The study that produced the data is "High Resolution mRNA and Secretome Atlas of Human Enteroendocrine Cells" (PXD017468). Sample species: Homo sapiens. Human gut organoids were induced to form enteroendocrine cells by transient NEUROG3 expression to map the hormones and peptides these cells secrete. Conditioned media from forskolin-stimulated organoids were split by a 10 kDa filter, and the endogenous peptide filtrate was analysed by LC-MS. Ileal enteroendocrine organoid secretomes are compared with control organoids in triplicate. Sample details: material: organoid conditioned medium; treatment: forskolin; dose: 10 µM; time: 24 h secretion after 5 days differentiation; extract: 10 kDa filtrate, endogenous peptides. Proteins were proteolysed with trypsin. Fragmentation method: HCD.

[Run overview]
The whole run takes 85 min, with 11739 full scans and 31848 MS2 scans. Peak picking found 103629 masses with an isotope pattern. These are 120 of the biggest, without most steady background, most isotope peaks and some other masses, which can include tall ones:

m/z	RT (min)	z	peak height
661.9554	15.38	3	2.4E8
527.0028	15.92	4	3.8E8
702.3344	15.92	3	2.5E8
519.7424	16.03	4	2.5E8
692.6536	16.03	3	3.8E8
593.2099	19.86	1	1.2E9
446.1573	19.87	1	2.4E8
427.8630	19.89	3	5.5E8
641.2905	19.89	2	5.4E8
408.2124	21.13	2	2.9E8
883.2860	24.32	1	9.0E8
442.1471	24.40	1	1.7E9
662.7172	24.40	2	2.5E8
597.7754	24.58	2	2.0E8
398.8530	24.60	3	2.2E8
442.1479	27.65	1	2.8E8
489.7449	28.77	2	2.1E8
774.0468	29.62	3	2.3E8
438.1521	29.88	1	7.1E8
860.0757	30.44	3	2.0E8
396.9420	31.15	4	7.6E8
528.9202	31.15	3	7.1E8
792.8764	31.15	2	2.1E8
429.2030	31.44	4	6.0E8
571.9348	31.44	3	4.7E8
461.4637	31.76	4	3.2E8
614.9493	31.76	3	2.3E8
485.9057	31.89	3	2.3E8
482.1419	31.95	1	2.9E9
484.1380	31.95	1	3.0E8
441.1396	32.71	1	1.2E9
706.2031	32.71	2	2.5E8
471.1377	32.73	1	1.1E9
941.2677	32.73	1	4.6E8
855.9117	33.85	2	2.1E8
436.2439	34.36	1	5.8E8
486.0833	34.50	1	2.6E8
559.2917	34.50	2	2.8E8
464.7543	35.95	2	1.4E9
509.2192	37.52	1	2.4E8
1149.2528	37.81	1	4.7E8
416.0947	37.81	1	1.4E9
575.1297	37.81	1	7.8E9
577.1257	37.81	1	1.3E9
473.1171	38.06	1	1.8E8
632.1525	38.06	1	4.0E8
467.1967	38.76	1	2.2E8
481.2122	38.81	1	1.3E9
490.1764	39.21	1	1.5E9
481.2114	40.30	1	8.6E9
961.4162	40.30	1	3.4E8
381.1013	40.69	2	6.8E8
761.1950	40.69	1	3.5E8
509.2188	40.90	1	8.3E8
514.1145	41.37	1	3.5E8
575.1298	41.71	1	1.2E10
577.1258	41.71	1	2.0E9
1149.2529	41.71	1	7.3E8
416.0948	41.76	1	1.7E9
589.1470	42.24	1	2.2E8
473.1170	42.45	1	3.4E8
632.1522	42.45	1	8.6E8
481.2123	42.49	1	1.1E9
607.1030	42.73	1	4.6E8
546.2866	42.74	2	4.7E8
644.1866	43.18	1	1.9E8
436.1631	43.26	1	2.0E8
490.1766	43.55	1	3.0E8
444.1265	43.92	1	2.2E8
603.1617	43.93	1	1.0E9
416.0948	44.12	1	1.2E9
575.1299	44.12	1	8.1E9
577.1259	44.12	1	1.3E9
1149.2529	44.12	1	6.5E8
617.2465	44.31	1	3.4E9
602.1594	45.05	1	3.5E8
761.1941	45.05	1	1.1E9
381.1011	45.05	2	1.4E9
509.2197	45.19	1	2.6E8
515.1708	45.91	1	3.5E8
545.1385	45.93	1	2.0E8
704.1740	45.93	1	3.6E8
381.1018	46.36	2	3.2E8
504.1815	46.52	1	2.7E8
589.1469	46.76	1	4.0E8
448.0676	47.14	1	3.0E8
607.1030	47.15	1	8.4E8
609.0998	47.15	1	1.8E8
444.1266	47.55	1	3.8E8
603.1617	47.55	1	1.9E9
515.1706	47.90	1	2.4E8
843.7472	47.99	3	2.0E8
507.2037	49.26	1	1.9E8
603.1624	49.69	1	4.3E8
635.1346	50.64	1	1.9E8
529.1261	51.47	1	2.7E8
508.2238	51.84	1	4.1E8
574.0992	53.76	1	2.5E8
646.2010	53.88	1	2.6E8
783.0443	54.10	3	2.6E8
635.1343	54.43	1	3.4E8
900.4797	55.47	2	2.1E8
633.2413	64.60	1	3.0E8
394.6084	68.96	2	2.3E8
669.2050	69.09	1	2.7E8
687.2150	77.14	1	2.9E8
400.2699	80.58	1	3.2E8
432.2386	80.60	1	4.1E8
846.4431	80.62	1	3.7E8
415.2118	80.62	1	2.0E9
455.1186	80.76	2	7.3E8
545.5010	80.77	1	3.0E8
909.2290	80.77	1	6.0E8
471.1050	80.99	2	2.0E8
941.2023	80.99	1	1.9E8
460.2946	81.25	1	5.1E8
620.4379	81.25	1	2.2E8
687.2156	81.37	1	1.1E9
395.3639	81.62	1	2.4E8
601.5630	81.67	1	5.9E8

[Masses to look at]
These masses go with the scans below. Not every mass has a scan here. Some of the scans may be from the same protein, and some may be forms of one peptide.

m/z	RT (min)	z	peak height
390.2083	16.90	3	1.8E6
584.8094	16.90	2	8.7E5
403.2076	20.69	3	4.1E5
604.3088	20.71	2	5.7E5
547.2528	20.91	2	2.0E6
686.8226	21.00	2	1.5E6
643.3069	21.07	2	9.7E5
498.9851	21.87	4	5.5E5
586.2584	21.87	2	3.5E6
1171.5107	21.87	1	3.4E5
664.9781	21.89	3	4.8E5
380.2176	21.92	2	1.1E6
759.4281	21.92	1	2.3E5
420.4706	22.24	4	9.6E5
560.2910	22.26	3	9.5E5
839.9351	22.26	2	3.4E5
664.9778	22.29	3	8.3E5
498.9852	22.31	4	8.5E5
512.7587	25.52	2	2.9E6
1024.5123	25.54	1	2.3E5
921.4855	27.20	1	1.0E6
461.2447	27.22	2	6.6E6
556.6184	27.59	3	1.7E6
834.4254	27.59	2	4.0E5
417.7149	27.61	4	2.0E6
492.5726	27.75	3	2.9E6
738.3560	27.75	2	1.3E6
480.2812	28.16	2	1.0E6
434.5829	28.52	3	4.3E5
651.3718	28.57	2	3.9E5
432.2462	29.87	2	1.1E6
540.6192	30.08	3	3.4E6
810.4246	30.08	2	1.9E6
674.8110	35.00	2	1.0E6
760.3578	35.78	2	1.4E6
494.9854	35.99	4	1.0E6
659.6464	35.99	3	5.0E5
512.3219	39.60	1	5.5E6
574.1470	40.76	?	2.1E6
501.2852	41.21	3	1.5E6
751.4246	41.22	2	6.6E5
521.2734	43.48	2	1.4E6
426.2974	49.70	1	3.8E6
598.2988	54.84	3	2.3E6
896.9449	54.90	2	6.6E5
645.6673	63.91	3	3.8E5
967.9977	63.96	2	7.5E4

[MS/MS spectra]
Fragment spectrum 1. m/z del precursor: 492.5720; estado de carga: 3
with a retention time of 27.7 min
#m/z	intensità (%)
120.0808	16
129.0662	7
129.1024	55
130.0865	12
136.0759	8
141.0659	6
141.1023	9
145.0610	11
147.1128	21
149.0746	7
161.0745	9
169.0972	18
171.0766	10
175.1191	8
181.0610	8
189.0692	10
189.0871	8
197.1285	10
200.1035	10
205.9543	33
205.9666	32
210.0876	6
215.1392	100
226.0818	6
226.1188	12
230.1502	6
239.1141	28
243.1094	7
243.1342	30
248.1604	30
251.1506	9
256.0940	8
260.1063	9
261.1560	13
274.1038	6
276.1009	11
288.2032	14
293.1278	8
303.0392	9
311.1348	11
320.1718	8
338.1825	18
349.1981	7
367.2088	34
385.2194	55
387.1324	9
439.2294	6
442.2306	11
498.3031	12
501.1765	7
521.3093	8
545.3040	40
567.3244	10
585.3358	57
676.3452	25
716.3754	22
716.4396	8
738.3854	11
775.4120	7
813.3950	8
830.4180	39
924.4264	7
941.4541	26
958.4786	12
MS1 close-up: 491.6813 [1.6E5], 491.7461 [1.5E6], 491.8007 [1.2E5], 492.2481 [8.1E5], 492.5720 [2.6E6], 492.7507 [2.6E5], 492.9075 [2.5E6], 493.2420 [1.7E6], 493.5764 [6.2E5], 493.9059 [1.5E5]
Top hit: LESGMQNMSIHTK
Reliability: 99%
Next best: none close
Assigned peaks: {"y1-H2O": 129.1024, "y1-NH3": 130.0865, "internal-SG": 145.0610, "y1": 147.1128, "internal-GM-CO": 161.0745, "internal-GM": 189.0692, "a2": 215.1392, "y2-H2O": 230.1502, "internal-HT": 239.1141, "internal-QN": 243.1094, "b2": 243.1342, "y2": 248.1604, "internal-IH": 251.1506, "internal-ESG-H2O": 256.0940, "internal-MQ": 260.1063, "internal-ESG": 274.1038, "internal-SGM": 276.1009, "internal-SIH-H2O": 320.1718, "internal-SIH": 338.1825, "y3-H2O": 367.2088, "y3": 385.2194, "internal-SIHT": 439.2294, "y4": 498.3031, "y5-H2O": 567.3244, "y5": 585.3358, "y6": 716.3754, "y7-NH3": 813.3950, "y7": 830.4180, "y8-NH3": 941.4541, "y8": 958.4786}

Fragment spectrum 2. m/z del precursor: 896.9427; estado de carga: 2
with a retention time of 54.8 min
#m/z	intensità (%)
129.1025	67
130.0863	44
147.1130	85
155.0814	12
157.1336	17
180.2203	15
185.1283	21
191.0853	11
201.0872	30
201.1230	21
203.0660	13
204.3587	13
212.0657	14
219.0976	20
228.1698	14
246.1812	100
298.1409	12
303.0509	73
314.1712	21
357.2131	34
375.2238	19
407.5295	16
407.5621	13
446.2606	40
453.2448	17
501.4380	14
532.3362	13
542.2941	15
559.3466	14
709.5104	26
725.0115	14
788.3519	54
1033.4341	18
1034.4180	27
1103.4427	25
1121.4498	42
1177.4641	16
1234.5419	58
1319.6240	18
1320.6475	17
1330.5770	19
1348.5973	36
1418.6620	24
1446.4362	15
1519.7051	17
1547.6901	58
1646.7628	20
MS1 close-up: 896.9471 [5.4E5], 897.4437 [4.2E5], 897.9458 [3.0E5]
Top hit: DNSRSLDMDSIIAEVK
Reliability: 99%
Next best: none close
Assigned peaks: {"y1-H2O": 129.1025, "y1-NH3": 130.0863, "y1": 147.1130, "internal-IA-CO": 157.1336, "internal-IA": 185.1283, "internal-AE": 201.0872, "internal-SL": 201.1230, "internal-DS": 203.0660, "b2-H2O": 212.0657, "y2-H2O": 228.1698, "y2": 246.1812, "internal-IAE": 314.1712, "y3-H2O": 357.2131, "y3": 375.2238, "y4": 446.2606, "y5": 559.3466, "b7": 788.3519, "b9": 1034.4180, "b10-H2O": 1103.4427, "b10": 1121.4498, "b11": 1234.5419, "b12-NH3": 1330.5770, "b13": 1418.6620, "a14": 1519.7051, "b14": 1547.6901, "b15": 1646.7628}

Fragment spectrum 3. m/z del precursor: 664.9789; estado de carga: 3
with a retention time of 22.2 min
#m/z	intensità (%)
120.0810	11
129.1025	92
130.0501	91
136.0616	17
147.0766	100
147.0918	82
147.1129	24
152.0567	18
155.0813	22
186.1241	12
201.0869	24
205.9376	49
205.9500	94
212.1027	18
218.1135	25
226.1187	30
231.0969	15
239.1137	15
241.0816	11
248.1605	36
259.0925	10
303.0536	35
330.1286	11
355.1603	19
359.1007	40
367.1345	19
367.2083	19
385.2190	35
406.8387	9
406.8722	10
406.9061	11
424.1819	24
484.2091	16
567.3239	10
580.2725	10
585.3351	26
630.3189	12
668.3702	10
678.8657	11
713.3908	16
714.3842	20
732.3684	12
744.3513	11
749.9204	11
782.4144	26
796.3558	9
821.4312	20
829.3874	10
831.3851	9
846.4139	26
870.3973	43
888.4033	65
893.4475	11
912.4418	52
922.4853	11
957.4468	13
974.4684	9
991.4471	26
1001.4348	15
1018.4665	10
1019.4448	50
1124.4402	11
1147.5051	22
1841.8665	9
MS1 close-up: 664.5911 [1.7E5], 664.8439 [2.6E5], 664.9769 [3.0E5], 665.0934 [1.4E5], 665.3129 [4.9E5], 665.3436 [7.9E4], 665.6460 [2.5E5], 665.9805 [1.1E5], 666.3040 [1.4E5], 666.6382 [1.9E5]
Against scan 1, this peptide measures about 517.22 Da heavier. Recurring here: scan 1's y1, y2, y3 and y5.
Top hit: EESRLESGMQNM(ox)SIHTK
Reliability: 99%
Next best: none close
Assigned peaks: {"y1-H2O": 129.1025, "y1": 147.1129, "a2": 231.0969, "b2-H2O": 241.0816, "y2": 248.1605, "b2": 259.0925, "y3-H2O": 367.2083, "y3": 385.2190, "y5-H2O": 567.3239, "y5": 585.3351, "y6-CH4SO": 668.3702, "y6": 732.3684, "b6": 744.3513, "y7-CH4SO": 782.4144, "y7-NH3": 829.3874, "b7": 831.3851, "y7": 846.4139, "b8-H2O": 870.3973, "b8": 888.4033, "y8-NH3": 957.4468, "y8": 974.4684, "a9": 991.4471, "b9-H2O": 1001.4348, "b9": 1019.4448, "b10": 1147.5051}

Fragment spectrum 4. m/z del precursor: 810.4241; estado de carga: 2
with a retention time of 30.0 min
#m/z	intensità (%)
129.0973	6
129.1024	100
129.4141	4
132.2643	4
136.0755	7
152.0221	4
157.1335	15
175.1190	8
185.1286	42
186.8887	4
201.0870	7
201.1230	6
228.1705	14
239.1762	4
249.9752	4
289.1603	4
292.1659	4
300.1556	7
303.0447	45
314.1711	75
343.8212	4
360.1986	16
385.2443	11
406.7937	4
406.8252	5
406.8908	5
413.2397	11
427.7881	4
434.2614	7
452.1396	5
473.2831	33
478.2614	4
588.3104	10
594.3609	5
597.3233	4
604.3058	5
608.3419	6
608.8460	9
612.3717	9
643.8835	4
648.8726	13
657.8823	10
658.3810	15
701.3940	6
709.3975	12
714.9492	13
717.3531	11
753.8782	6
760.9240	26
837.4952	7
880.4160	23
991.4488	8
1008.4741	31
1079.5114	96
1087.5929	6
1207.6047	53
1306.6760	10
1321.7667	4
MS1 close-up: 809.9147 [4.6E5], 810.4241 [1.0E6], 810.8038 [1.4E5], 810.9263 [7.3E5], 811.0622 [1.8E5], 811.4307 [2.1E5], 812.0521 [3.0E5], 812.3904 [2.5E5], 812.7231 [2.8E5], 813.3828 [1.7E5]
Top hit: IAEVKAQYEDIANR
Reliability: 99%
Next best: none close
Assigned peaks: {"immonium Y": 136.0755, "a2": 157.1335, "y1": 175.1190, "b2": 185.1286, "internal-AE": 201.0870, "internal-VK": 228.1705, "y2": 289.1603, "internal-AEV": 300.1556, "b3": 314.1711, "y3": 360.1986, "a4": 385.2443, "b4": 413.2397, "y4": 473.2831, "y5": 588.3104, "b6-H2O": 594.3609, "y10^2+": 604.3058, "b6": 612.3717, "y6": 717.3531, "y13^2+": 753.8782, "y7": 880.4160, "y8-NH3": 991.4488, "y8": 1008.4741, "y9": 1079.5114, "y10": 1207.6047, "y11": 1306.6760}

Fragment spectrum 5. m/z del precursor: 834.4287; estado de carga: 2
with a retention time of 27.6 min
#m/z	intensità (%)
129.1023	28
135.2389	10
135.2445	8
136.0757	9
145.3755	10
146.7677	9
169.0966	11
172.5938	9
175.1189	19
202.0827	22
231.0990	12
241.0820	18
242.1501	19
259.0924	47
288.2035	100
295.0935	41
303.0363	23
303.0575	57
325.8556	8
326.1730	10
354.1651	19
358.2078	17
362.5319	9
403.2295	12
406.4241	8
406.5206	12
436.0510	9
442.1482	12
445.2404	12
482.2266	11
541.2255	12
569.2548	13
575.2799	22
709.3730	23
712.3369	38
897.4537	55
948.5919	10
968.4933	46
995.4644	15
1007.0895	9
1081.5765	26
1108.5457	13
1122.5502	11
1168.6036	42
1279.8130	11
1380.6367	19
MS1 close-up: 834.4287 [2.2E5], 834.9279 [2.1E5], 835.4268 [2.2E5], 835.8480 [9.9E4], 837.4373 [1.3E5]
Top hit: EELQSLAGKHGDDLR
Reliability: 90%
Next best: none close
Assigned peaks: {"y1": 175.1189, "a2": 231.0990, "b2-H2O": 241.0820, "internal-LQ": 242.1501, "b2": 259.0924, "y2": 288.2035, "b3-H2O": 354.1651, "y3": 403.2295, "b4-H2O": 482.2266, "b5-H2O": 569.2548, "y5": 575.2799, "y6": 712.3369, "y8": 897.4537, "y9": 968.4933, "y10": 1081.5765, "y11": 1168.6036, "b13": 1380.6367}

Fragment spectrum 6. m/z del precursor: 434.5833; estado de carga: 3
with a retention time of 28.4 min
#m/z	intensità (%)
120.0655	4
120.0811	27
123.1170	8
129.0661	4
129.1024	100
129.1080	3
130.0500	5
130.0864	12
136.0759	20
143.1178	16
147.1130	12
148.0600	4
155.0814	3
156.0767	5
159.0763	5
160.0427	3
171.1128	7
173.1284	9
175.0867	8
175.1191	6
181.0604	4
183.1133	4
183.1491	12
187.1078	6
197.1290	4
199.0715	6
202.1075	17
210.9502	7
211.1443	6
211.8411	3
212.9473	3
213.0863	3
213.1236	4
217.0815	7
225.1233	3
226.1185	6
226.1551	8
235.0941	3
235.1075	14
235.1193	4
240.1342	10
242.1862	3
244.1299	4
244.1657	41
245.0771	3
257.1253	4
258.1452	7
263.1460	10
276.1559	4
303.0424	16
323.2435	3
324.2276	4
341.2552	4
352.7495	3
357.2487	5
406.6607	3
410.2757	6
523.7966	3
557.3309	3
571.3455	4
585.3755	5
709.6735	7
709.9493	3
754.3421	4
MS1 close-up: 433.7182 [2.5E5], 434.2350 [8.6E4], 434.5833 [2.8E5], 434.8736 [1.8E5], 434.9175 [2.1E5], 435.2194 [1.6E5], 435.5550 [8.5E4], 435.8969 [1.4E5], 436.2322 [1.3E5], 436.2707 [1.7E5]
Top hit: KLVSESSDVLPK
Reliability: 99%
Next best: none close
Assigned peaks: {"y1-H2O": 129.1024, "y1-NH3": 130.0864, "y1": 147.1130, "y2-H2O": 226.1551, "b2": 242.1862, "y2": 244.1657, "b3-H2O": 323.2435, "b3-NH3": 324.2276, "b3": 341.2552, "y3": 357.2487, "b4-H2O": 410.2757, "b5": 557.3309, "y5": 571.3455}

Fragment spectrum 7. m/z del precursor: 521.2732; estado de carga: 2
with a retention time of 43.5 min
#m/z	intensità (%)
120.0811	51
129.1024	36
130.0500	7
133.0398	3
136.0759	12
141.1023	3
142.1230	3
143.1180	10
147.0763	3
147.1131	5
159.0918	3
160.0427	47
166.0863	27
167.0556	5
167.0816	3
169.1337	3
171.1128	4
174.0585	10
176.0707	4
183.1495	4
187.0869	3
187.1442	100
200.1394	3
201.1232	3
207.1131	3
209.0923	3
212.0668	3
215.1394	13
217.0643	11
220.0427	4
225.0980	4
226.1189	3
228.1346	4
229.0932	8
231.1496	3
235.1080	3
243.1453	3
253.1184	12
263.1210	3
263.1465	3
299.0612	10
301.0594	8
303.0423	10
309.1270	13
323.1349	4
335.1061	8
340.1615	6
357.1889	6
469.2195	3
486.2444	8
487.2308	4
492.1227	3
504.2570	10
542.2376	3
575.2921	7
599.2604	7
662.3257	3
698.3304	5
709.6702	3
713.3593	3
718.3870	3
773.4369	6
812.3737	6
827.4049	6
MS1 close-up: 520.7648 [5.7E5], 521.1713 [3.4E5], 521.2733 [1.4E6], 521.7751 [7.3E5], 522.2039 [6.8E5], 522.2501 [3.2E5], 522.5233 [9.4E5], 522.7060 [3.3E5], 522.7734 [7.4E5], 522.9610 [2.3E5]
Top hit: TLNNKFASF
Reliability: 95%
Next best: none close
Assigned peaks: {"immonium F": 120.0811, "y1": 166.0863, "a2": 187.1442, "b2": 215.1394, "y2-H2O": 235.1080, "y2": 253.1184, "y6^2+": 357.1889, "internal-NNKF": 504.2570, "y6": 713.3593, "b6": 718.3870, "y7": 827.4049}

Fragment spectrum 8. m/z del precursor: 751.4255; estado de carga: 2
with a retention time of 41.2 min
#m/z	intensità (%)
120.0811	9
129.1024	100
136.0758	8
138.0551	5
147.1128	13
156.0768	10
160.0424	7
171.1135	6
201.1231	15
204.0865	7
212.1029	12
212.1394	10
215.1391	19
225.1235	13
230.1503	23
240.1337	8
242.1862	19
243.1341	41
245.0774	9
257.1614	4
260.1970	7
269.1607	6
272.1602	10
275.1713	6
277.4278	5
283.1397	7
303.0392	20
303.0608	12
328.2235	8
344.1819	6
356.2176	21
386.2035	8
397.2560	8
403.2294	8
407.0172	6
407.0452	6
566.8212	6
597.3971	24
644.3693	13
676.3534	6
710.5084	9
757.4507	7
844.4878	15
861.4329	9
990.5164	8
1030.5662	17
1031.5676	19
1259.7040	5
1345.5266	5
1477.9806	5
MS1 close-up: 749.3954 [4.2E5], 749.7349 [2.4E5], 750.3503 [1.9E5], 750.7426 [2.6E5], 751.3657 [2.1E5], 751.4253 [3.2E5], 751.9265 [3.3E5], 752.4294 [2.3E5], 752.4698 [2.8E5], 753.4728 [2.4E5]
Top hit: LETKWSLLQQQK
Reliability: 99%
Next best: none close
Assigned peaks: {"y1-H2O": 129.1024, "y1": 147.1128, "a2": 215.1391, "b2-H2O": 225.1235, "b2": 243.1341, "y2-H2O": 257.1614, "y2": 275.1713, "b3": 344.1819, "y3-NH3": 386.2035, "y3": 403.2294, "y5": 644.3693, "y6": 757.4507, "y7": 844.4878, "y8": 1030.5662, "y8 isotope": 1031.5676, "y10": 1259.7040}

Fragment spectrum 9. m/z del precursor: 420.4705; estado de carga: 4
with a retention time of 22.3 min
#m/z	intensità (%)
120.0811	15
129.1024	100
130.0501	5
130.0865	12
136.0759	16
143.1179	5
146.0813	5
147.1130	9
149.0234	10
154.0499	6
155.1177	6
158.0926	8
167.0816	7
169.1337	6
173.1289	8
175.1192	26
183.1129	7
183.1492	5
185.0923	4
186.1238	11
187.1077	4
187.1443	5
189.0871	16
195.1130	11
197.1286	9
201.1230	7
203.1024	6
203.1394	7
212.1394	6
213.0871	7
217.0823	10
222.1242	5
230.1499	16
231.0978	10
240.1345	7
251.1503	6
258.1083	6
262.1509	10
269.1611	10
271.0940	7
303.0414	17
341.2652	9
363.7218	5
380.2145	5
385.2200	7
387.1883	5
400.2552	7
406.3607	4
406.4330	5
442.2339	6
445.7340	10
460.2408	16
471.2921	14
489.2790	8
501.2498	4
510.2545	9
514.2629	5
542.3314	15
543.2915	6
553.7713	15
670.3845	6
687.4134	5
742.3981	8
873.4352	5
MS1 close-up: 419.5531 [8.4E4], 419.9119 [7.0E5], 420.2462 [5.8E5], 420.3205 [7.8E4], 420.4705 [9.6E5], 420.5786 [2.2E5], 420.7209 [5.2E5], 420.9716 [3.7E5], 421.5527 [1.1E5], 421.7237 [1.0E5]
Top hit: TKTEISEMNRNISR
Reliability: 99%
Next best: none close
Assigned peaks: {"y1-NH3": 158.0926, "y1": 175.1192, "b2-H2O": 212.1394, "b2": 230.1499, "y2": 262.1509, "y6^2+": 380.2145, "b4-H2O": 442.2339, "y7^2+": 445.7340, "b4": 460.2408, "y4": 489.2790, "y8-H2O^2+": 501.2498, "y8^2+": 510.2545, "y9^2+": 553.7713, "y6-NH3": 742.3981, "y7-NH3": 873.4352}

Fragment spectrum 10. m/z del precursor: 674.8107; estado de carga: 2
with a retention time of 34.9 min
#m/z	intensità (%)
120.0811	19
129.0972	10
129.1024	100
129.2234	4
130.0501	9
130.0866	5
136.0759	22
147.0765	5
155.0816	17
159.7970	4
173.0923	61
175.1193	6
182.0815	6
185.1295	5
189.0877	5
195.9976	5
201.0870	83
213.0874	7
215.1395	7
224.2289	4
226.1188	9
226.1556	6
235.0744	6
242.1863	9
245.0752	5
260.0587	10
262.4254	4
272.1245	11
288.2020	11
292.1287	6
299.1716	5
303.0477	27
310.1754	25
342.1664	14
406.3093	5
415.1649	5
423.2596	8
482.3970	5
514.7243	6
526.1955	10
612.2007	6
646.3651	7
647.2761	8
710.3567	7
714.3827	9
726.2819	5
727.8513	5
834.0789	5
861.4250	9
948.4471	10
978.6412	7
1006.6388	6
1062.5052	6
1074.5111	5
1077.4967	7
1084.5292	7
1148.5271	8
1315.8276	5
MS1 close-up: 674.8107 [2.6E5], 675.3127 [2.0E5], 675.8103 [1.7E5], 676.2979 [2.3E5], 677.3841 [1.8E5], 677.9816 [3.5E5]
Top hit: AEAESM(ox)YQIKY
Reliability: 99%
Next best: none close
Assigned peaks: {"immonium Y": 136.0759, "a2": 173.0923, "y1": 182.0815, "b2": 201.0870, "b3": 272.1245, "y2": 310.1754, "y3": 423.2596, "internal-SM(ox)YQ": 526.1955, "y5": 714.3827, "y6": 861.4250, "y7": 948.4471, "y8": 1077.4967, "y9-CH4SO": 1084.5292, "y9": 1148.5271}

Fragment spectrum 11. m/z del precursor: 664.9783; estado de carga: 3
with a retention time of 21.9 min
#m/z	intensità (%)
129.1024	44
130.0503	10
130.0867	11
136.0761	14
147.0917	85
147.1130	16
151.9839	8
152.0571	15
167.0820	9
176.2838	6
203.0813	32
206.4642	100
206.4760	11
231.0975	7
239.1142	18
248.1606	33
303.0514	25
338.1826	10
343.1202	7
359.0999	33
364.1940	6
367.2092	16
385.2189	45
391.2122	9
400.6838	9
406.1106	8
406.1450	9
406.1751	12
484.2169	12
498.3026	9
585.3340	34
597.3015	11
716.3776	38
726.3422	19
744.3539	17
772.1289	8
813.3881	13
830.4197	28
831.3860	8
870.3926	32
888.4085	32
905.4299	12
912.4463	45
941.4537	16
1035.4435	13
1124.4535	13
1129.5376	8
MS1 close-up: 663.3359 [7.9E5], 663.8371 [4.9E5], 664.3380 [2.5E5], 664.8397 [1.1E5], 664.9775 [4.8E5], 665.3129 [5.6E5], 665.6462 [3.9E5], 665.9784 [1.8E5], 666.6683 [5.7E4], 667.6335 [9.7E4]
The same precursor as scan 3 and at about the same time. A modification may sit on another residue here, which would move the fragments between the two sites. Shared peaks include that scan's b6, b7, b8, y1, y2, y3 and y5.
Top hit: EESRLESGM(ox)QNMSIHTK
Reliability: 99%
Next best: none close
Assigned peaks: {"y1-H2O": 129.1024, "y1-NH3": 130.0867, "y1": 147.1130, "a2": 231.0975, "internal-HT": 239.1142, "y2": 248.1606, "internal-SIH": 338.1826, "y3-H2O": 367.2092, "y3": 385.2189, "b4-H2O": 484.2169, "y4": 498.3026, "y5": 585.3340, "b5-H2O": 597.3015, "y6": 716.3776, "b6-H2O": 726.3422, "b6": 744.3539, "y7": 830.4197, "b7": 831.3860, "b8-H2O": 870.3926, "b8": 888.4085, "y8-NH3": 941.4537, "b9": 1035.4435}

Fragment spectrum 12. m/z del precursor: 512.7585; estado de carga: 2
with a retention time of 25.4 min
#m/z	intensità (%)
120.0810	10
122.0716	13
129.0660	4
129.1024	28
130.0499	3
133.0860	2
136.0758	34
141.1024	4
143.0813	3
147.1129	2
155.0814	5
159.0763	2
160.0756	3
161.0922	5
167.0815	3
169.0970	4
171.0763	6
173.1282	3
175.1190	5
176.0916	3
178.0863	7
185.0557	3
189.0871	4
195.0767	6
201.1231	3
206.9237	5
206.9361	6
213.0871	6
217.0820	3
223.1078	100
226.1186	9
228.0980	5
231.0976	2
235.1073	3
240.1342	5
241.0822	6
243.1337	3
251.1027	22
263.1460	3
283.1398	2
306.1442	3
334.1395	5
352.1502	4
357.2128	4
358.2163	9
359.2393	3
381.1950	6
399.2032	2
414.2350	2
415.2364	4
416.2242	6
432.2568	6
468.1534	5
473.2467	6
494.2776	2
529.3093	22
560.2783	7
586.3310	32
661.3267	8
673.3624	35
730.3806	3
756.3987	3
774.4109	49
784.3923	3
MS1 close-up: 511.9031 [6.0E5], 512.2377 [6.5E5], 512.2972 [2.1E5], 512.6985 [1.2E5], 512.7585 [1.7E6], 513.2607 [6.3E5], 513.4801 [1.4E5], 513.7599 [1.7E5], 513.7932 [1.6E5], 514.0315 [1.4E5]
Top hit: SYTSGPGSRI
Reliability: 99%
Next best: none close
Assigned peaks: {"immonium Y": 136.0758, "internal-GP": 155.0814, "internal-TS-CO": 161.0922, "internal-TS-H2O": 171.0763, "internal-TS": 189.0871, "a2": 223.1078, "b2": 251.1027, "b3-H2O": 334.1395, "b3": 352.1502, "y4": 432.2568, "y5": 529.3093, "y6": 586.3310, "y7": 673.3624, "y8-H2O": 756.3987, "y8": 774.4109}

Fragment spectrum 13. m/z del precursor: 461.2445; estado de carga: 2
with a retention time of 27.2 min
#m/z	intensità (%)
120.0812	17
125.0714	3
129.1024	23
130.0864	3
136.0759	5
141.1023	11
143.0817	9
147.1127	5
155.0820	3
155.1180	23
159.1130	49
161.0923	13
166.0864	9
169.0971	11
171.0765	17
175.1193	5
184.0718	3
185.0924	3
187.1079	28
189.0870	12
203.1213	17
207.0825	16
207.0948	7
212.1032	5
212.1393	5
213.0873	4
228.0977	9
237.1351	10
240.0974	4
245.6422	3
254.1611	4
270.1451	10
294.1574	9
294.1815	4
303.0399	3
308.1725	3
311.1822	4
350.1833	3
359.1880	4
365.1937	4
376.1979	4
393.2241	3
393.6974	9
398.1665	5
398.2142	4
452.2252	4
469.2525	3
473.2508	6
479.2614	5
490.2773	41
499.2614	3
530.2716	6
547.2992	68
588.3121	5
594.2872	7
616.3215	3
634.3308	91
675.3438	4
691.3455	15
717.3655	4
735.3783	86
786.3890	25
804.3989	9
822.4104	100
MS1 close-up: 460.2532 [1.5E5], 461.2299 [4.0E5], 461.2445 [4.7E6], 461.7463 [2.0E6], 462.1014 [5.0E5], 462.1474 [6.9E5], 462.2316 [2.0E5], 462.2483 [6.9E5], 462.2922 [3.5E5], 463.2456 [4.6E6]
Top hit: VSTSGPRAF
Reliability: 99%
Next best: none close
Assigned peaks: {"immonium F": 120.0812, "internal-GP": 155.0820, "a2": 159.1130, "internal-ST-CO": 161.0923, "y1": 166.0864, "b2-H2O": 169.0971, "internal-ST-H2O": 171.0765, "b2": 187.1079, "internal-ST": 189.0870, "y4^2+": 245.6422, "internal-PR": 254.1611, "b3-H2O": 270.1451, "internal-GPR": 311.1822, "y7-H2O^2+": 359.1880, "y3-NH3": 376.1979, "y3": 393.2241, "internal-SGPR": 398.2142, "y4-NH3": 473.2508, "y4": 490.2773, "y5-NH3": 530.2716, "y5": 547.2992, "y6-H2O": 616.3215, "y6": 634.3308, "y7-H2O": 717.3655, "y7": 735.3783, "y8-H2O": 804.3989, "y8": 822.4104}

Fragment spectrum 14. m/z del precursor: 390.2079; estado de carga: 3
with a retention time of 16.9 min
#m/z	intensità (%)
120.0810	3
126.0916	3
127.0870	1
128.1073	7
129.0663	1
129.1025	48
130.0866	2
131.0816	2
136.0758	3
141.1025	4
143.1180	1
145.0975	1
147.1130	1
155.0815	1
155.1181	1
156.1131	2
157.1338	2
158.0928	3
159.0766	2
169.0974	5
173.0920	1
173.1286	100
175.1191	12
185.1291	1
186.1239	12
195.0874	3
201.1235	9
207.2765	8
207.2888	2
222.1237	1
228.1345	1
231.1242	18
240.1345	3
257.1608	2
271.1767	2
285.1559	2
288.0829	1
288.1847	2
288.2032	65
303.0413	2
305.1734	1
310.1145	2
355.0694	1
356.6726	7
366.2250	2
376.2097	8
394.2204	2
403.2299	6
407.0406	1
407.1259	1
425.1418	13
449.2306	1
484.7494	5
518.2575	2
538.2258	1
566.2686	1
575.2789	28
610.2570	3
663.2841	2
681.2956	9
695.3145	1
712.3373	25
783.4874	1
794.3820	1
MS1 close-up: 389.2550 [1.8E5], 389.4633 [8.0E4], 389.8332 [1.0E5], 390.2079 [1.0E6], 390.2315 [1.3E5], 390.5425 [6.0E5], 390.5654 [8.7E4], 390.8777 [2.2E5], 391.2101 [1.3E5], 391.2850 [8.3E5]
Relative to scan 5, this peptide measures about 499.24 Da lighter. Recurring here: scan 5's y1, y2, y3, y5 and y6.
Top hit: SLAGKHGDDLR
Reliability: 99%
Next best: none close
Assigned peaks: {"internal-AG": 129.0663, "internal-LA-CO": 157.1338, "y1-NH3": 158.0928, "a2": 173.1286, "y1": 175.1191, "internal-LA": 185.1291, "internal-GK": 186.1239, "internal-HG": 195.0874, "b2": 201.1235, "internal-AGK": 257.1608, "y2-NH3": 271.1767, "internal-GDD": 288.0829, "y2": 288.2032, "internal-HGD": 310.1145, "y6^2+": 356.6726, "internal-AGKH": 394.2204, "y3": 403.2299, "internal-HGDD": 425.1418, "y8^2+": 449.2306, "y9^2+": 484.7494, "y4": 518.2575, "y5": 575.2789, "y6-NH3": 695.3145, "y6": 712.3373}

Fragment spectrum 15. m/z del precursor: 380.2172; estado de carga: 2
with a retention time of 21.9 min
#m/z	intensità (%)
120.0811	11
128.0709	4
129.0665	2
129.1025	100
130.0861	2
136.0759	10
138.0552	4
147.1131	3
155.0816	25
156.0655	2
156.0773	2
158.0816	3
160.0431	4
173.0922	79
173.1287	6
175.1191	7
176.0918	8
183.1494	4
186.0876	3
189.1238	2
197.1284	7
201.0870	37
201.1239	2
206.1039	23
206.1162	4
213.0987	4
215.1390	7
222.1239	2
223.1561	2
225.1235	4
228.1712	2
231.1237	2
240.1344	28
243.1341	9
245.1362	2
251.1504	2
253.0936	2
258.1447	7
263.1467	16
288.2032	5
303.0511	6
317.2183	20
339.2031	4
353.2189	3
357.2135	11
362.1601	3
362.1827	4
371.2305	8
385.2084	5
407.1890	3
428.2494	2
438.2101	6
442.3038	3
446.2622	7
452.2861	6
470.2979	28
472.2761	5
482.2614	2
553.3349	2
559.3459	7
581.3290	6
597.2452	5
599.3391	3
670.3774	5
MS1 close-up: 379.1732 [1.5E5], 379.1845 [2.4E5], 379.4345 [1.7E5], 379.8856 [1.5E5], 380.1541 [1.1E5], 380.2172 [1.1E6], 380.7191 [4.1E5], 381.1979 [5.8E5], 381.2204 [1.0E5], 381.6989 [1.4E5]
Top hit: AEIEGLK
Reliability: 95%
Next best: none close
Assigned peaks: {"y1-H2O": 129.1025, "y1-NH3": 130.0861, "y1": 147.1131, "a2": 173.0922, "b2": 201.0870, "y3": 317.2183, "y4-H2O": 428.2494, "y4": 446.2622, "y5": 559.3459, "y6-H2O": 670.3774}

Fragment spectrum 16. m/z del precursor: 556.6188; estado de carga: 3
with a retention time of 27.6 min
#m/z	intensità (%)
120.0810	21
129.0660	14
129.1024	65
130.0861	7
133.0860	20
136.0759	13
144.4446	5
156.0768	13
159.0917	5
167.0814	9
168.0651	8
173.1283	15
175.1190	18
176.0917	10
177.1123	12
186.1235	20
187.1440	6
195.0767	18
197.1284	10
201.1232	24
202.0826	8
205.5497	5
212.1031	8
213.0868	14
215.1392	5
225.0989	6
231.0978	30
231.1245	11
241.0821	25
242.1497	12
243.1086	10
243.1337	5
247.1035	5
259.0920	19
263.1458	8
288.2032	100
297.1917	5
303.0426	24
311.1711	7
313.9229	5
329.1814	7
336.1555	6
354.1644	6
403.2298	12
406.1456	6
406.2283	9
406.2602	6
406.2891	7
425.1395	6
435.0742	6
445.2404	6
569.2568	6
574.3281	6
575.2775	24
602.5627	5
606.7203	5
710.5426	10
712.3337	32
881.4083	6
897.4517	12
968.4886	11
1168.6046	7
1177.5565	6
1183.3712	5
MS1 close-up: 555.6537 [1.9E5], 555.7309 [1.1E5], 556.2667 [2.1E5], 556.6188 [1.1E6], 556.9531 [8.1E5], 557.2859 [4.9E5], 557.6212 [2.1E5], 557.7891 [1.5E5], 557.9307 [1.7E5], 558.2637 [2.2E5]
Same neutral mass as scan 5, in a different charge state and at about the same time. Recurring here: scan 5's y1, y2, y3, y5, y6, y8, y9 and y11.
Top hit: EELQSLAGKHGDDLR
Reliability: 99%
Next best: none close
Assigned peaks: {"y1": 175.1190, "a2": 231.0978, "b2-H2O": 241.0821, "internal-LAG": 242.1497, "b2": 259.0920, "y2": 288.2032, "internal-LQS-H2O": 311.1711, "internal-LQS": 329.1814, "b3-H2O": 354.1644, "y3": 403.2298, "internal-HGDD": 425.1395, "b5-H2O": 569.2568, "y5": 575.2775, "y6": 712.3337, "y8": 897.4517, "y9": 968.4886, "y11": 1168.6046}

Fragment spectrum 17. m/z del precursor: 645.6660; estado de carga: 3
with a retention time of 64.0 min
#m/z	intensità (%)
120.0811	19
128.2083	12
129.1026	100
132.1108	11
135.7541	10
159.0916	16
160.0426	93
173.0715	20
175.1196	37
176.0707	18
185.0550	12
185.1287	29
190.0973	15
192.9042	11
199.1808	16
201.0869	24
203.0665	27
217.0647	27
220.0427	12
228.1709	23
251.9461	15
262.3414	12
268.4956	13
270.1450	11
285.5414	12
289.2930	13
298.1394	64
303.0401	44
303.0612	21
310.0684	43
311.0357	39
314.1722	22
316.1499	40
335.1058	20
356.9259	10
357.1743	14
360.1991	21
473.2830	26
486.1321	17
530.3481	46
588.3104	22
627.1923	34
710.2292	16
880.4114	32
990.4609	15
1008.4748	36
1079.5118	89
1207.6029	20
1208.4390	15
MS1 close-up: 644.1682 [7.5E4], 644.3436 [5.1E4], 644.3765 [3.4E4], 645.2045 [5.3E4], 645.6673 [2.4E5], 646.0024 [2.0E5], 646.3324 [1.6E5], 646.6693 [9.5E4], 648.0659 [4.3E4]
Compared with scan 4, the neutral mass is about 315.14 Da heavier. Recurring here: scan 4's y1, y3, y4, y5, y7, y8, y9 and y10.
Top hit: DSIIAEVKAQYEDIANR
Reliability: 99%
Next best: none close
Assigned peaks: {"y1": 175.1196, "b2-H2O": 185.0550, "b2": 203.0665, "b3-H2O": 298.1394, "internal-IAE": 314.1722, "b3": 316.1499, "y3": 360.1991, "y4": 473.2830, "y5": 588.3104, "y7": 880.4114, "y8-H2O": 990.4609, "y8": 1008.4748, "y9": 1079.5118, "y10": 1207.6029}

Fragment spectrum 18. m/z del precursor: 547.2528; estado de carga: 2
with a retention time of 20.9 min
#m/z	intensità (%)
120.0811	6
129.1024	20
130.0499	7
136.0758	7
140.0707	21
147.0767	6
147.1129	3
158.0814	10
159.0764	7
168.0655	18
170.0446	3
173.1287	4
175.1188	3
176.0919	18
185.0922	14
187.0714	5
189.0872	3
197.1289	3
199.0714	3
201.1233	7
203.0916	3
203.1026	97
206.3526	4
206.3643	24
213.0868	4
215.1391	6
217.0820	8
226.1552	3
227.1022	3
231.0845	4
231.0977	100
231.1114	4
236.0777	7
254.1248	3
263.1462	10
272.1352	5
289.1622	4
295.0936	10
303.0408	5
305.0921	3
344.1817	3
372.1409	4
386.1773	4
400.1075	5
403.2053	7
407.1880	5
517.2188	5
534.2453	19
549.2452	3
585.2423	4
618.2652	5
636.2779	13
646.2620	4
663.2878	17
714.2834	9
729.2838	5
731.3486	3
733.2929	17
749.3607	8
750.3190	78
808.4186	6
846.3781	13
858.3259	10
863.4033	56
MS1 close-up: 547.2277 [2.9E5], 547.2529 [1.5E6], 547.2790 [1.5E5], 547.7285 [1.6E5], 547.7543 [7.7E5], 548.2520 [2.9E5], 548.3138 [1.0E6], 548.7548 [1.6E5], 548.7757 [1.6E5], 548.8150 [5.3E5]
Top hit: TEISEMNRN
Reliability: 99%
Next best: none close
Assigned peaks: {"internal-IS-CO": 173.1287, "internal-SE-CO": 189.0872, "internal-SE-H2O": 199.0714, "internal-IS": 201.1233, "a2": 203.1026, "b2-H2O": 213.0868, "internal-SE": 217.0820, "b2": 231.0977, "y2-NH3": 272.1352, "y2": 289.1622, "b3": 344.1817, "y3-NH3": 386.1773, "y3": 403.2053, "y4-NH3": 517.2188, "y4": 534.2453, "y5-NH3": 646.2620, "y5": 663.2878, "y6-NH3": 733.2929, "y6": 750.3190, "y7-NH3": 846.3781, "y7": 863.4033}

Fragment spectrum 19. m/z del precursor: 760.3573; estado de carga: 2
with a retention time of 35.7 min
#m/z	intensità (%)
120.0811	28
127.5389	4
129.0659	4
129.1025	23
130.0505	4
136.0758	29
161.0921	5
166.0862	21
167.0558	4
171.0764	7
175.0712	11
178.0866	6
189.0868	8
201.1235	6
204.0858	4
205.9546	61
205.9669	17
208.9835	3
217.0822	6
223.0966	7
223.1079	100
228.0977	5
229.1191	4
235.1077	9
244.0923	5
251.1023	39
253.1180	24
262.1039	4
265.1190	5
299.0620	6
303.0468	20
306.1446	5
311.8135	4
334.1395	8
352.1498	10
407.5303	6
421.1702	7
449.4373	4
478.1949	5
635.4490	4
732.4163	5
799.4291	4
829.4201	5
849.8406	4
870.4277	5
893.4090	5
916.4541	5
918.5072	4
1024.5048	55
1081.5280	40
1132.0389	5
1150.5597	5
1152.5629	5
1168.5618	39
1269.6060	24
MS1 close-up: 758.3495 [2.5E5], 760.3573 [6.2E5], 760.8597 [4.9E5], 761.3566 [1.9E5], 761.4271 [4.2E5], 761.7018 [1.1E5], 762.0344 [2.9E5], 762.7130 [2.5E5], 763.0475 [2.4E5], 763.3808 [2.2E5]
Relative to scan 12, the neutral mass is about 495.20 Da heavier. The peaks in common include that scan's b2 and b3. Shifted by that mass: scan 12's y5 to 1024.5048 (y10 here), y6 to 1081.5280 (y11 here), y7 to 1168.5618 (y12 here), y8 to 1269.6060 (y13 here).
Top hit: SYTSGPGSRISSSSF
Reliability: 99%
Next best: none close
Assigned peaks: {"immonium F": 120.0811, "immonium Y": 136.0758, "internal-TS-CO": 161.0921, "y1": 166.0862, "internal-TS-H2O": 171.0764, "internal-SS": 175.0712, "internal-TS": 189.0868, "internal-IS": 201.1235, "a2": 223.1079, "y2-H2O": 235.1077, "internal-SSS-H2O": 244.0923, "b2": 251.1023, "y2": 253.1180, "internal-SSS": 262.1039, "internal-YT": 265.1190, "b3-H2O": 334.1395, "b3": 352.1498, "b4-H2O": 421.1702, "b5-H2O": 478.1949, "y8": 870.4277, "b9": 893.4090, "y10": 1024.5048, "y11": 1081.5280, "y12": 1168.5618, "y13": 1269.6060}

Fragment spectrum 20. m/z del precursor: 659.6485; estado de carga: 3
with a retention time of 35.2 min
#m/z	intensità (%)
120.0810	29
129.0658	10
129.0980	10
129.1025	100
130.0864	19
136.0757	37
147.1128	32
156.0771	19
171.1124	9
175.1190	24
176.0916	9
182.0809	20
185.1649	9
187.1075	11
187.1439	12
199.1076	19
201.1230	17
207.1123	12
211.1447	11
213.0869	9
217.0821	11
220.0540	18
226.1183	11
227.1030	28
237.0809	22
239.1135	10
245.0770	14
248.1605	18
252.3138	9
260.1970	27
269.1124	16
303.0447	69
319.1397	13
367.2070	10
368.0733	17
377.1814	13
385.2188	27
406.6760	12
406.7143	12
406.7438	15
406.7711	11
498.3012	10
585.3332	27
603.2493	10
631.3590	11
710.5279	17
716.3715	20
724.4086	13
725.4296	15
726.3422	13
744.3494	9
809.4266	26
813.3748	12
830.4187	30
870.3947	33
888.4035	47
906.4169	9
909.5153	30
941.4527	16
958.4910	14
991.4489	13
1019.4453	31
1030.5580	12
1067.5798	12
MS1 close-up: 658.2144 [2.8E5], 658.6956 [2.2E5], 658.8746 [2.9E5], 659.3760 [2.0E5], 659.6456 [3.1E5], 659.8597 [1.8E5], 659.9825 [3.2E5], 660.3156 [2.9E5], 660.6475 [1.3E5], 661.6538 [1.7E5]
Against scan 11, the neutral mass is about 15.99 Da lighter. The peaks in common include that scan's b8, y1, y2, y3, y4, y5, y6 and y7. Moved by the same mass: scan 11's b9 to 1019.4453.
Top hit: EESRLESGMQNMSIHTK
Reliability: 99%
Next best: none close
Assigned peaks: {"y1-H2O": 129.1025, "y1-NH3": 130.0864, "y1": 147.1128, "y2": 248.1605, "y3-H2O": 367.2070, "y3": 385.2188, "y4": 498.3012, "y5": 585.3332, "y6": 716.3715, "b6-H2O": 726.3422, "b6": 744.3494, "b7-H2O": 813.3748, "y7": 830.4187, "b8-H2O": 870.3947, "b8": 888.4035, "y8-NH3": 941.4527, "a9": 991.4489, "b9": 1019.4453}

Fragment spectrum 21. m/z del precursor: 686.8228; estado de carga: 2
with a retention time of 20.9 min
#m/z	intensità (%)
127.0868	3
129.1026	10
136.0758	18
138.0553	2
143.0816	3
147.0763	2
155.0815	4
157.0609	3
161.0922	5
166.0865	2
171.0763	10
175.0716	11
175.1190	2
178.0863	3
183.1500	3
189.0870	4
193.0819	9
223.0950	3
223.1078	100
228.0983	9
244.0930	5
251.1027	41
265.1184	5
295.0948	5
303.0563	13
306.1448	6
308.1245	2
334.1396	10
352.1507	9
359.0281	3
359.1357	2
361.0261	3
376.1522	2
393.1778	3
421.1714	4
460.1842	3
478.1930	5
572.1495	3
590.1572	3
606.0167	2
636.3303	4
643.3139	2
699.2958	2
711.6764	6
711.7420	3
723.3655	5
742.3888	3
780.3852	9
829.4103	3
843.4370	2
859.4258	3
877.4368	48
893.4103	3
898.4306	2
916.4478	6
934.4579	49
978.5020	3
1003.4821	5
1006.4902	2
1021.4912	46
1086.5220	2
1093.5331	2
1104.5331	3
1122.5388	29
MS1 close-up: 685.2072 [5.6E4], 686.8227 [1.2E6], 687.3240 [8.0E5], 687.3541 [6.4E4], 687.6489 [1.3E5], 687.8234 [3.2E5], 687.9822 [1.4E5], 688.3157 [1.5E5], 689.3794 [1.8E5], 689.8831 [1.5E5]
Compared with scan 19, this peptide measures about 147.07 Da lighter. Recurring here: that scan's b2, b3 and b9. Shifted by that mass: that scan's y8 to 723.3655 (y7 here), y10 to 877.4368 (y9 here), y11 to 934.4579 (y10 here), y12 to 1021.4912 (y11 here), y13 to 1122.5388 (y12 here).
Top hit: SYTSGPGSRISSSS
Reliability: 99%
Next best: none close
Assigned peaks: {"internal-GP-CO": 127.0868, "immonium Y": 136.0758, "internal-GP": 155.0815, "internal-TS-CO": 161.0922, "internal-TS-H2O": 171.0763, "y2-H2O": 175.0716, "internal-TS": 189.0870, "y2": 193.0819, "a2": 223.1078, "b2": 251.1027, "internal-YT": 265.1184, "b3-H2O": 334.1396, "b3": 352.1507, "b4-H2O": 421.1714, "b5-H2O": 478.1930, "y6": 636.3303, "y7": 723.3655, "y8": 780.3852, "y9-H2O": 859.4258, "y9": 877.4368, "b9": 893.4103, "y10-H2O": 916.4478, "y10": 934.4579, "a10": 978.5020, "y11-H2O": 1003.4821, "b10": 1006.4902, "y11": 1021.4912, "b11": 1093.5331, "y12-H2O": 1104.5331, "y12": 1122.5388}

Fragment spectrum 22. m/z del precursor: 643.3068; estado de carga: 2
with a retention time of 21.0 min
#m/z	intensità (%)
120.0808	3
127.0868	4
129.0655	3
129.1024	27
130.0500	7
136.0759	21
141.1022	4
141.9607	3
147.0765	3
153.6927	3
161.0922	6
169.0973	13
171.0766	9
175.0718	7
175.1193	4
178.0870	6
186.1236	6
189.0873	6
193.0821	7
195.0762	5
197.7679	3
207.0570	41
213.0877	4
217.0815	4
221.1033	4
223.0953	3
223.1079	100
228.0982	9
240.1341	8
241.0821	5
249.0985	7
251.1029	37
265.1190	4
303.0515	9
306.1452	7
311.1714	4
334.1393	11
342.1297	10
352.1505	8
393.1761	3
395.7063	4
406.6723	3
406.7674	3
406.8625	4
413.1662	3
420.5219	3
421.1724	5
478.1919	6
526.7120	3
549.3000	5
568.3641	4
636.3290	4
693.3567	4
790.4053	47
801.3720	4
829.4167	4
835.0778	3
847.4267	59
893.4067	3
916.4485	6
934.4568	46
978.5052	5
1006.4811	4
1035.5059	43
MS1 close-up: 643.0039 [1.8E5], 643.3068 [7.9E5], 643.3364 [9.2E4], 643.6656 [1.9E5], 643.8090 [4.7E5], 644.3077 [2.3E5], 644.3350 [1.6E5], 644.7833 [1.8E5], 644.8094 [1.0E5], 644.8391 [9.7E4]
Relative to scan 21, the neutral mass is about 87.03 Da lighter. Recurring here: that scan's b2, b3, b9 and y2. Shifted by that mass: scan 21's y6 to 549.3000 (y5 here), y7 to 636.3290 (y6 here), y8 to 693.3567 (y7 here), y9 to 790.4053 (y8 here), y10 to 847.4267 (y9 here).
Top hit: SYTSGPGSRISSS
Reliability: 99%
Next best: none close
Assigned peaks: {"immonium Y": 136.0759, "internal-TS-CO": 161.0922, "internal-TS-H2O": 171.0766, "y2-H2O": 175.0718, "internal-TS": 189.0873, "y2": 193.0821, "a2": 223.1079, "b2": 251.1029, "internal-YT": 265.1190, "b3-H2O": 334.1393, "b3": 352.1505, "y8^2+": 395.7063, "b4-H2O": 421.1724, "b5-H2O": 478.1919, "y5": 549.3000, "y6": 636.3290, "y7": 693.3567, "y8": 790.4053, "y9-H2O": 829.4167, "y9": 847.4267, "b9": 893.4067, "y10-H2O": 916.4485, "y10": 934.4568, "y11": 1035.5059}

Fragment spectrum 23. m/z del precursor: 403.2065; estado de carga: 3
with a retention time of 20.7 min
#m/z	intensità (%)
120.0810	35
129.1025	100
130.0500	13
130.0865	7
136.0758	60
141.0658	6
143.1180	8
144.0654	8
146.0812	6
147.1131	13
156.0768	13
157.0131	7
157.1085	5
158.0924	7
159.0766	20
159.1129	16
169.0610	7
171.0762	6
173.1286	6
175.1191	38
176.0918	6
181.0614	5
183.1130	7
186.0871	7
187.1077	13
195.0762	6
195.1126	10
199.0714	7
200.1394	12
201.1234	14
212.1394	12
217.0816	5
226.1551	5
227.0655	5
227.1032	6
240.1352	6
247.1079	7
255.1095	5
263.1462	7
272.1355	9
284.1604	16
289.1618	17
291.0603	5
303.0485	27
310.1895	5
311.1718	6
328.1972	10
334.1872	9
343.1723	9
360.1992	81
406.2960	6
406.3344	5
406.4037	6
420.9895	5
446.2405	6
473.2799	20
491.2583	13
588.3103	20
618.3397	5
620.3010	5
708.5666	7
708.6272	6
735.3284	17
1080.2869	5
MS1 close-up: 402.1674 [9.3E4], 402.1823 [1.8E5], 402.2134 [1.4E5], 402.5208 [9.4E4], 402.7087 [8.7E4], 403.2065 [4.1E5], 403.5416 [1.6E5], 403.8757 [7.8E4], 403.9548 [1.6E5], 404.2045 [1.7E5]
Compared with scan 4, the neutral mass is about 412.24 Da lighter. Shared peaks include scan 4's y1, y2, y3, y4 and y5. Moved by the same mass: scan 4's b6 to 200.1394 (b2 here).
Top hit: KAQYEDIANR
Reliability: 99%
Next best: none close
Assigned peaks: {"immonium Y": 136.0758, "y1-H2O": 157.1085, "y1-NH3": 158.0924, "y1": 175.1191, "b2-NH3": 183.1130, "b2": 200.1394, "y2-NH3": 272.1355, "y2": 289.1618, "b3-H2O": 310.1895, "b3-NH3": 311.1718, "b3": 328.1972, "y3-NH3": 343.1723, "y3": 360.1992, "y4": 473.2799, "b4": 491.2583, "y5": 588.3103, "b5": 620.3010, "b6": 735.3284}

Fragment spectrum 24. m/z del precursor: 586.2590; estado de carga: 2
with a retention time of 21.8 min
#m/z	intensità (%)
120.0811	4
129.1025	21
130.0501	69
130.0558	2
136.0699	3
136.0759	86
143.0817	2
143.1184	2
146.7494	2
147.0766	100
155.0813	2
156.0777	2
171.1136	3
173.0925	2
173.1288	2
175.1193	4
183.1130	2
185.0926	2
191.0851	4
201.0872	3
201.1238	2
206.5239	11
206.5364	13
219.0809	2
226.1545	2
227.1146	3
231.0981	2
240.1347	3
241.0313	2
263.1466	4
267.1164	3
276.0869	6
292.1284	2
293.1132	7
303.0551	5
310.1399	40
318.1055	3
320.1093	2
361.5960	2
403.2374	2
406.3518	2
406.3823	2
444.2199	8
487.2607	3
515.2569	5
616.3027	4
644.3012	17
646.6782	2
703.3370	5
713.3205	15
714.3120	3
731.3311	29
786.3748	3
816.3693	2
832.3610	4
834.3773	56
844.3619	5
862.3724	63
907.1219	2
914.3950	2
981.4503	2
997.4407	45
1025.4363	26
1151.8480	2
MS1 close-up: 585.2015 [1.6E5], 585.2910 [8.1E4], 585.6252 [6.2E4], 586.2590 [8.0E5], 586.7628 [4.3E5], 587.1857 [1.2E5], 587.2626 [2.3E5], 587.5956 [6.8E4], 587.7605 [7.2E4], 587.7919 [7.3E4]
Top hit: SRAEAESMYQ
Reliability: 99%
Next best: none close
Assigned peaks: {"y1-NH3": 130.0501, "immonium Y": 136.0759, "y1": 147.0766, "internal-AE-CO": 173.0925, "internal-SM-CO": 191.0851, "internal-AE": 201.0872, "internal-SM": 219.0809, "b2-NH3": 227.1146, "y2-H2O": 292.1284, "y2-NH3": 293.1132, "y2": 310.1399, "b4": 444.2199, "a5": 487.2607, "b5": 515.2569, "a6": 616.3027, "b6": 644.3012, "a7": 703.3370, "b7-H2O": 713.3205, "b7-NH3": 714.3120, "b7": 731.3311, "a8": 834.3773, "b8-H2O": 844.3619, "b8": 862.3724, "a9": 997.4407, "b9": 1025.4363}

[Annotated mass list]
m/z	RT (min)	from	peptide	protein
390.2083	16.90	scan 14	SLAGKHGDDLR	KRT8 (or a close relative)
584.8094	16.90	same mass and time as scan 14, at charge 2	SLAGKHGDDLR	KRT8 (or a close relative)
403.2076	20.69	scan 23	KAQYEDIANR	KRT8 (or a close relative)
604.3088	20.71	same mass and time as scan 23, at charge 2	KAQYEDIANR	KRT8 (or a close relative)
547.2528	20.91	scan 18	TEISEMNRN	KRT8 (or a close relative)
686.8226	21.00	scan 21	SYTSGPGSRISSSS	KRT8 (or a close relative)
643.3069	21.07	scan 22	SYTSGPGSRISSS	KRT8 (or a close relative)
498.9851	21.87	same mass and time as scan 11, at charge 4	EESRLESGM(ox)QNMSIHTK	KRT8 (or a close relative)
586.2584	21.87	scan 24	SRAEAESMYQ	KRT8 (or a close relative)
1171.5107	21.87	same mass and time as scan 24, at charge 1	SRAEAESMYQ	KRT8 (or a close relative)
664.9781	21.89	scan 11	EESRLESGM(ox)QNMSIHTK	KRT8 (or a close relative)
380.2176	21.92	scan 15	AEIEGLK	KRT8 (or a close relative)
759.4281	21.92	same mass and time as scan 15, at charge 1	AEIEGLK	KRT8 (or a close relative)
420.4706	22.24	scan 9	TKTEISEMNRNISR	KRT8 (or a close relative)
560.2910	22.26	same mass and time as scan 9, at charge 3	TKTEISEMNRNISR	KRT8 (or a close relative)
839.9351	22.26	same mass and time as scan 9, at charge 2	TKTEISEMNRNISR	KRT8 (or a close relative)
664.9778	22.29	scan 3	EESRLESGMQNM(ox)SIHTK	KRT8 (or a close relative)
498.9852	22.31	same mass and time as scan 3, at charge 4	EESRLESGMQNM(ox)SIHTK	KRT8 (or a close relative)
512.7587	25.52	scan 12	SYTSGPGSRI	KRT8 (or a close relative)
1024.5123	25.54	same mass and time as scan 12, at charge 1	SYTSGPGSRI	KRT8 (or a close relative)
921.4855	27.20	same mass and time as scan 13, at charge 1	VSTSGPRAF	KRT8 (or a close relative)
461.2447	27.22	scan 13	VSTSGPRAF	KRT8 (or a close relative)
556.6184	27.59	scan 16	EELQSLAGKHGDDLR	KRT8 (or a close relative)
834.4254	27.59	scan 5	EELQSLAGKHGDDLR	KRT8 (or a close relative)
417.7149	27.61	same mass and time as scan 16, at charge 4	EELQSLAGKHGDDLR	KRT8 (or a close relative)
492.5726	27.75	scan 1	LESGMQNMSIHTK	KRT8 (or a close relative)
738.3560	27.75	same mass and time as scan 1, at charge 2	LESGMQNMSIHTK	KRT8 (or a close relative)
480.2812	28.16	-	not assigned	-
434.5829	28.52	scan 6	KLVSESSDVLPK	KRT8 (or a close relative)
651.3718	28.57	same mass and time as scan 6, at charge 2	KLVSESSDVLPK	KRT8 (or a close relative)
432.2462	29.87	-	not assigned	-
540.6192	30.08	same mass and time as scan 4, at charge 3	IAEVKAQYEDIANR	KRT8 (or a close relative)
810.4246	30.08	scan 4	IAEVKAQYEDIANR	KRT8 (or a close relative)
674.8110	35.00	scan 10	AEAESM(ox)YQIKY	KRT8 (or a close relative)
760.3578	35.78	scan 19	SYTSGPGSRISSSSF	KRT8 (or a close relative)
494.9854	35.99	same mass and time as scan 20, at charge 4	EESRLESGMQNMSIHTK	KRT8 (or a close relative)
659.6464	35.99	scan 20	EESRLESGMQNMSIHTK	KRT8 (or a close relative)
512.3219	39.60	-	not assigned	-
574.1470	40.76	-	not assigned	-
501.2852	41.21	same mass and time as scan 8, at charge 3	LETKWSLLQQQK	KRT8 (or a close relative)
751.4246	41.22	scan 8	LETKWSLLQQQK	KRT8 (or a close relative)
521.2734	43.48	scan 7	TLNNKFASF	KRT8 (or a close relative)
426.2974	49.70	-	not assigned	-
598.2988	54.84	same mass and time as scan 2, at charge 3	DNSRSLDMDSIIAEVK	KRT8 (or a close relative)
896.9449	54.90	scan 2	DNSRSLDMDSIIAEVK	KRT8 (or a close relative)
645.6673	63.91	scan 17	DSIIAEVKAQYEDIANR	KRT8 (or a close relative)
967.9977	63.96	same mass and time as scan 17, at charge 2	DSIIAEVKAQYEDIANR	KRT8 (or a close relative)

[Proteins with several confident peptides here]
- Scans 1, 2, 3, 4, 5, 6, 7, 8, 9, 10, 11, 12, 13, 14, 15, 16, 17, 18, 19, 20, 21, 22, 23 and 24: 21 peptides of Keratin, type II cytoskeletal 8 (KRT8, P05787). These scans cover residues 12-20, 24-38, 97-105, 119-130, 249-301, 303-316, 319-325, 398-414 and 472-483 of its 483 residues. 4 of the peptides could also come from a close relative.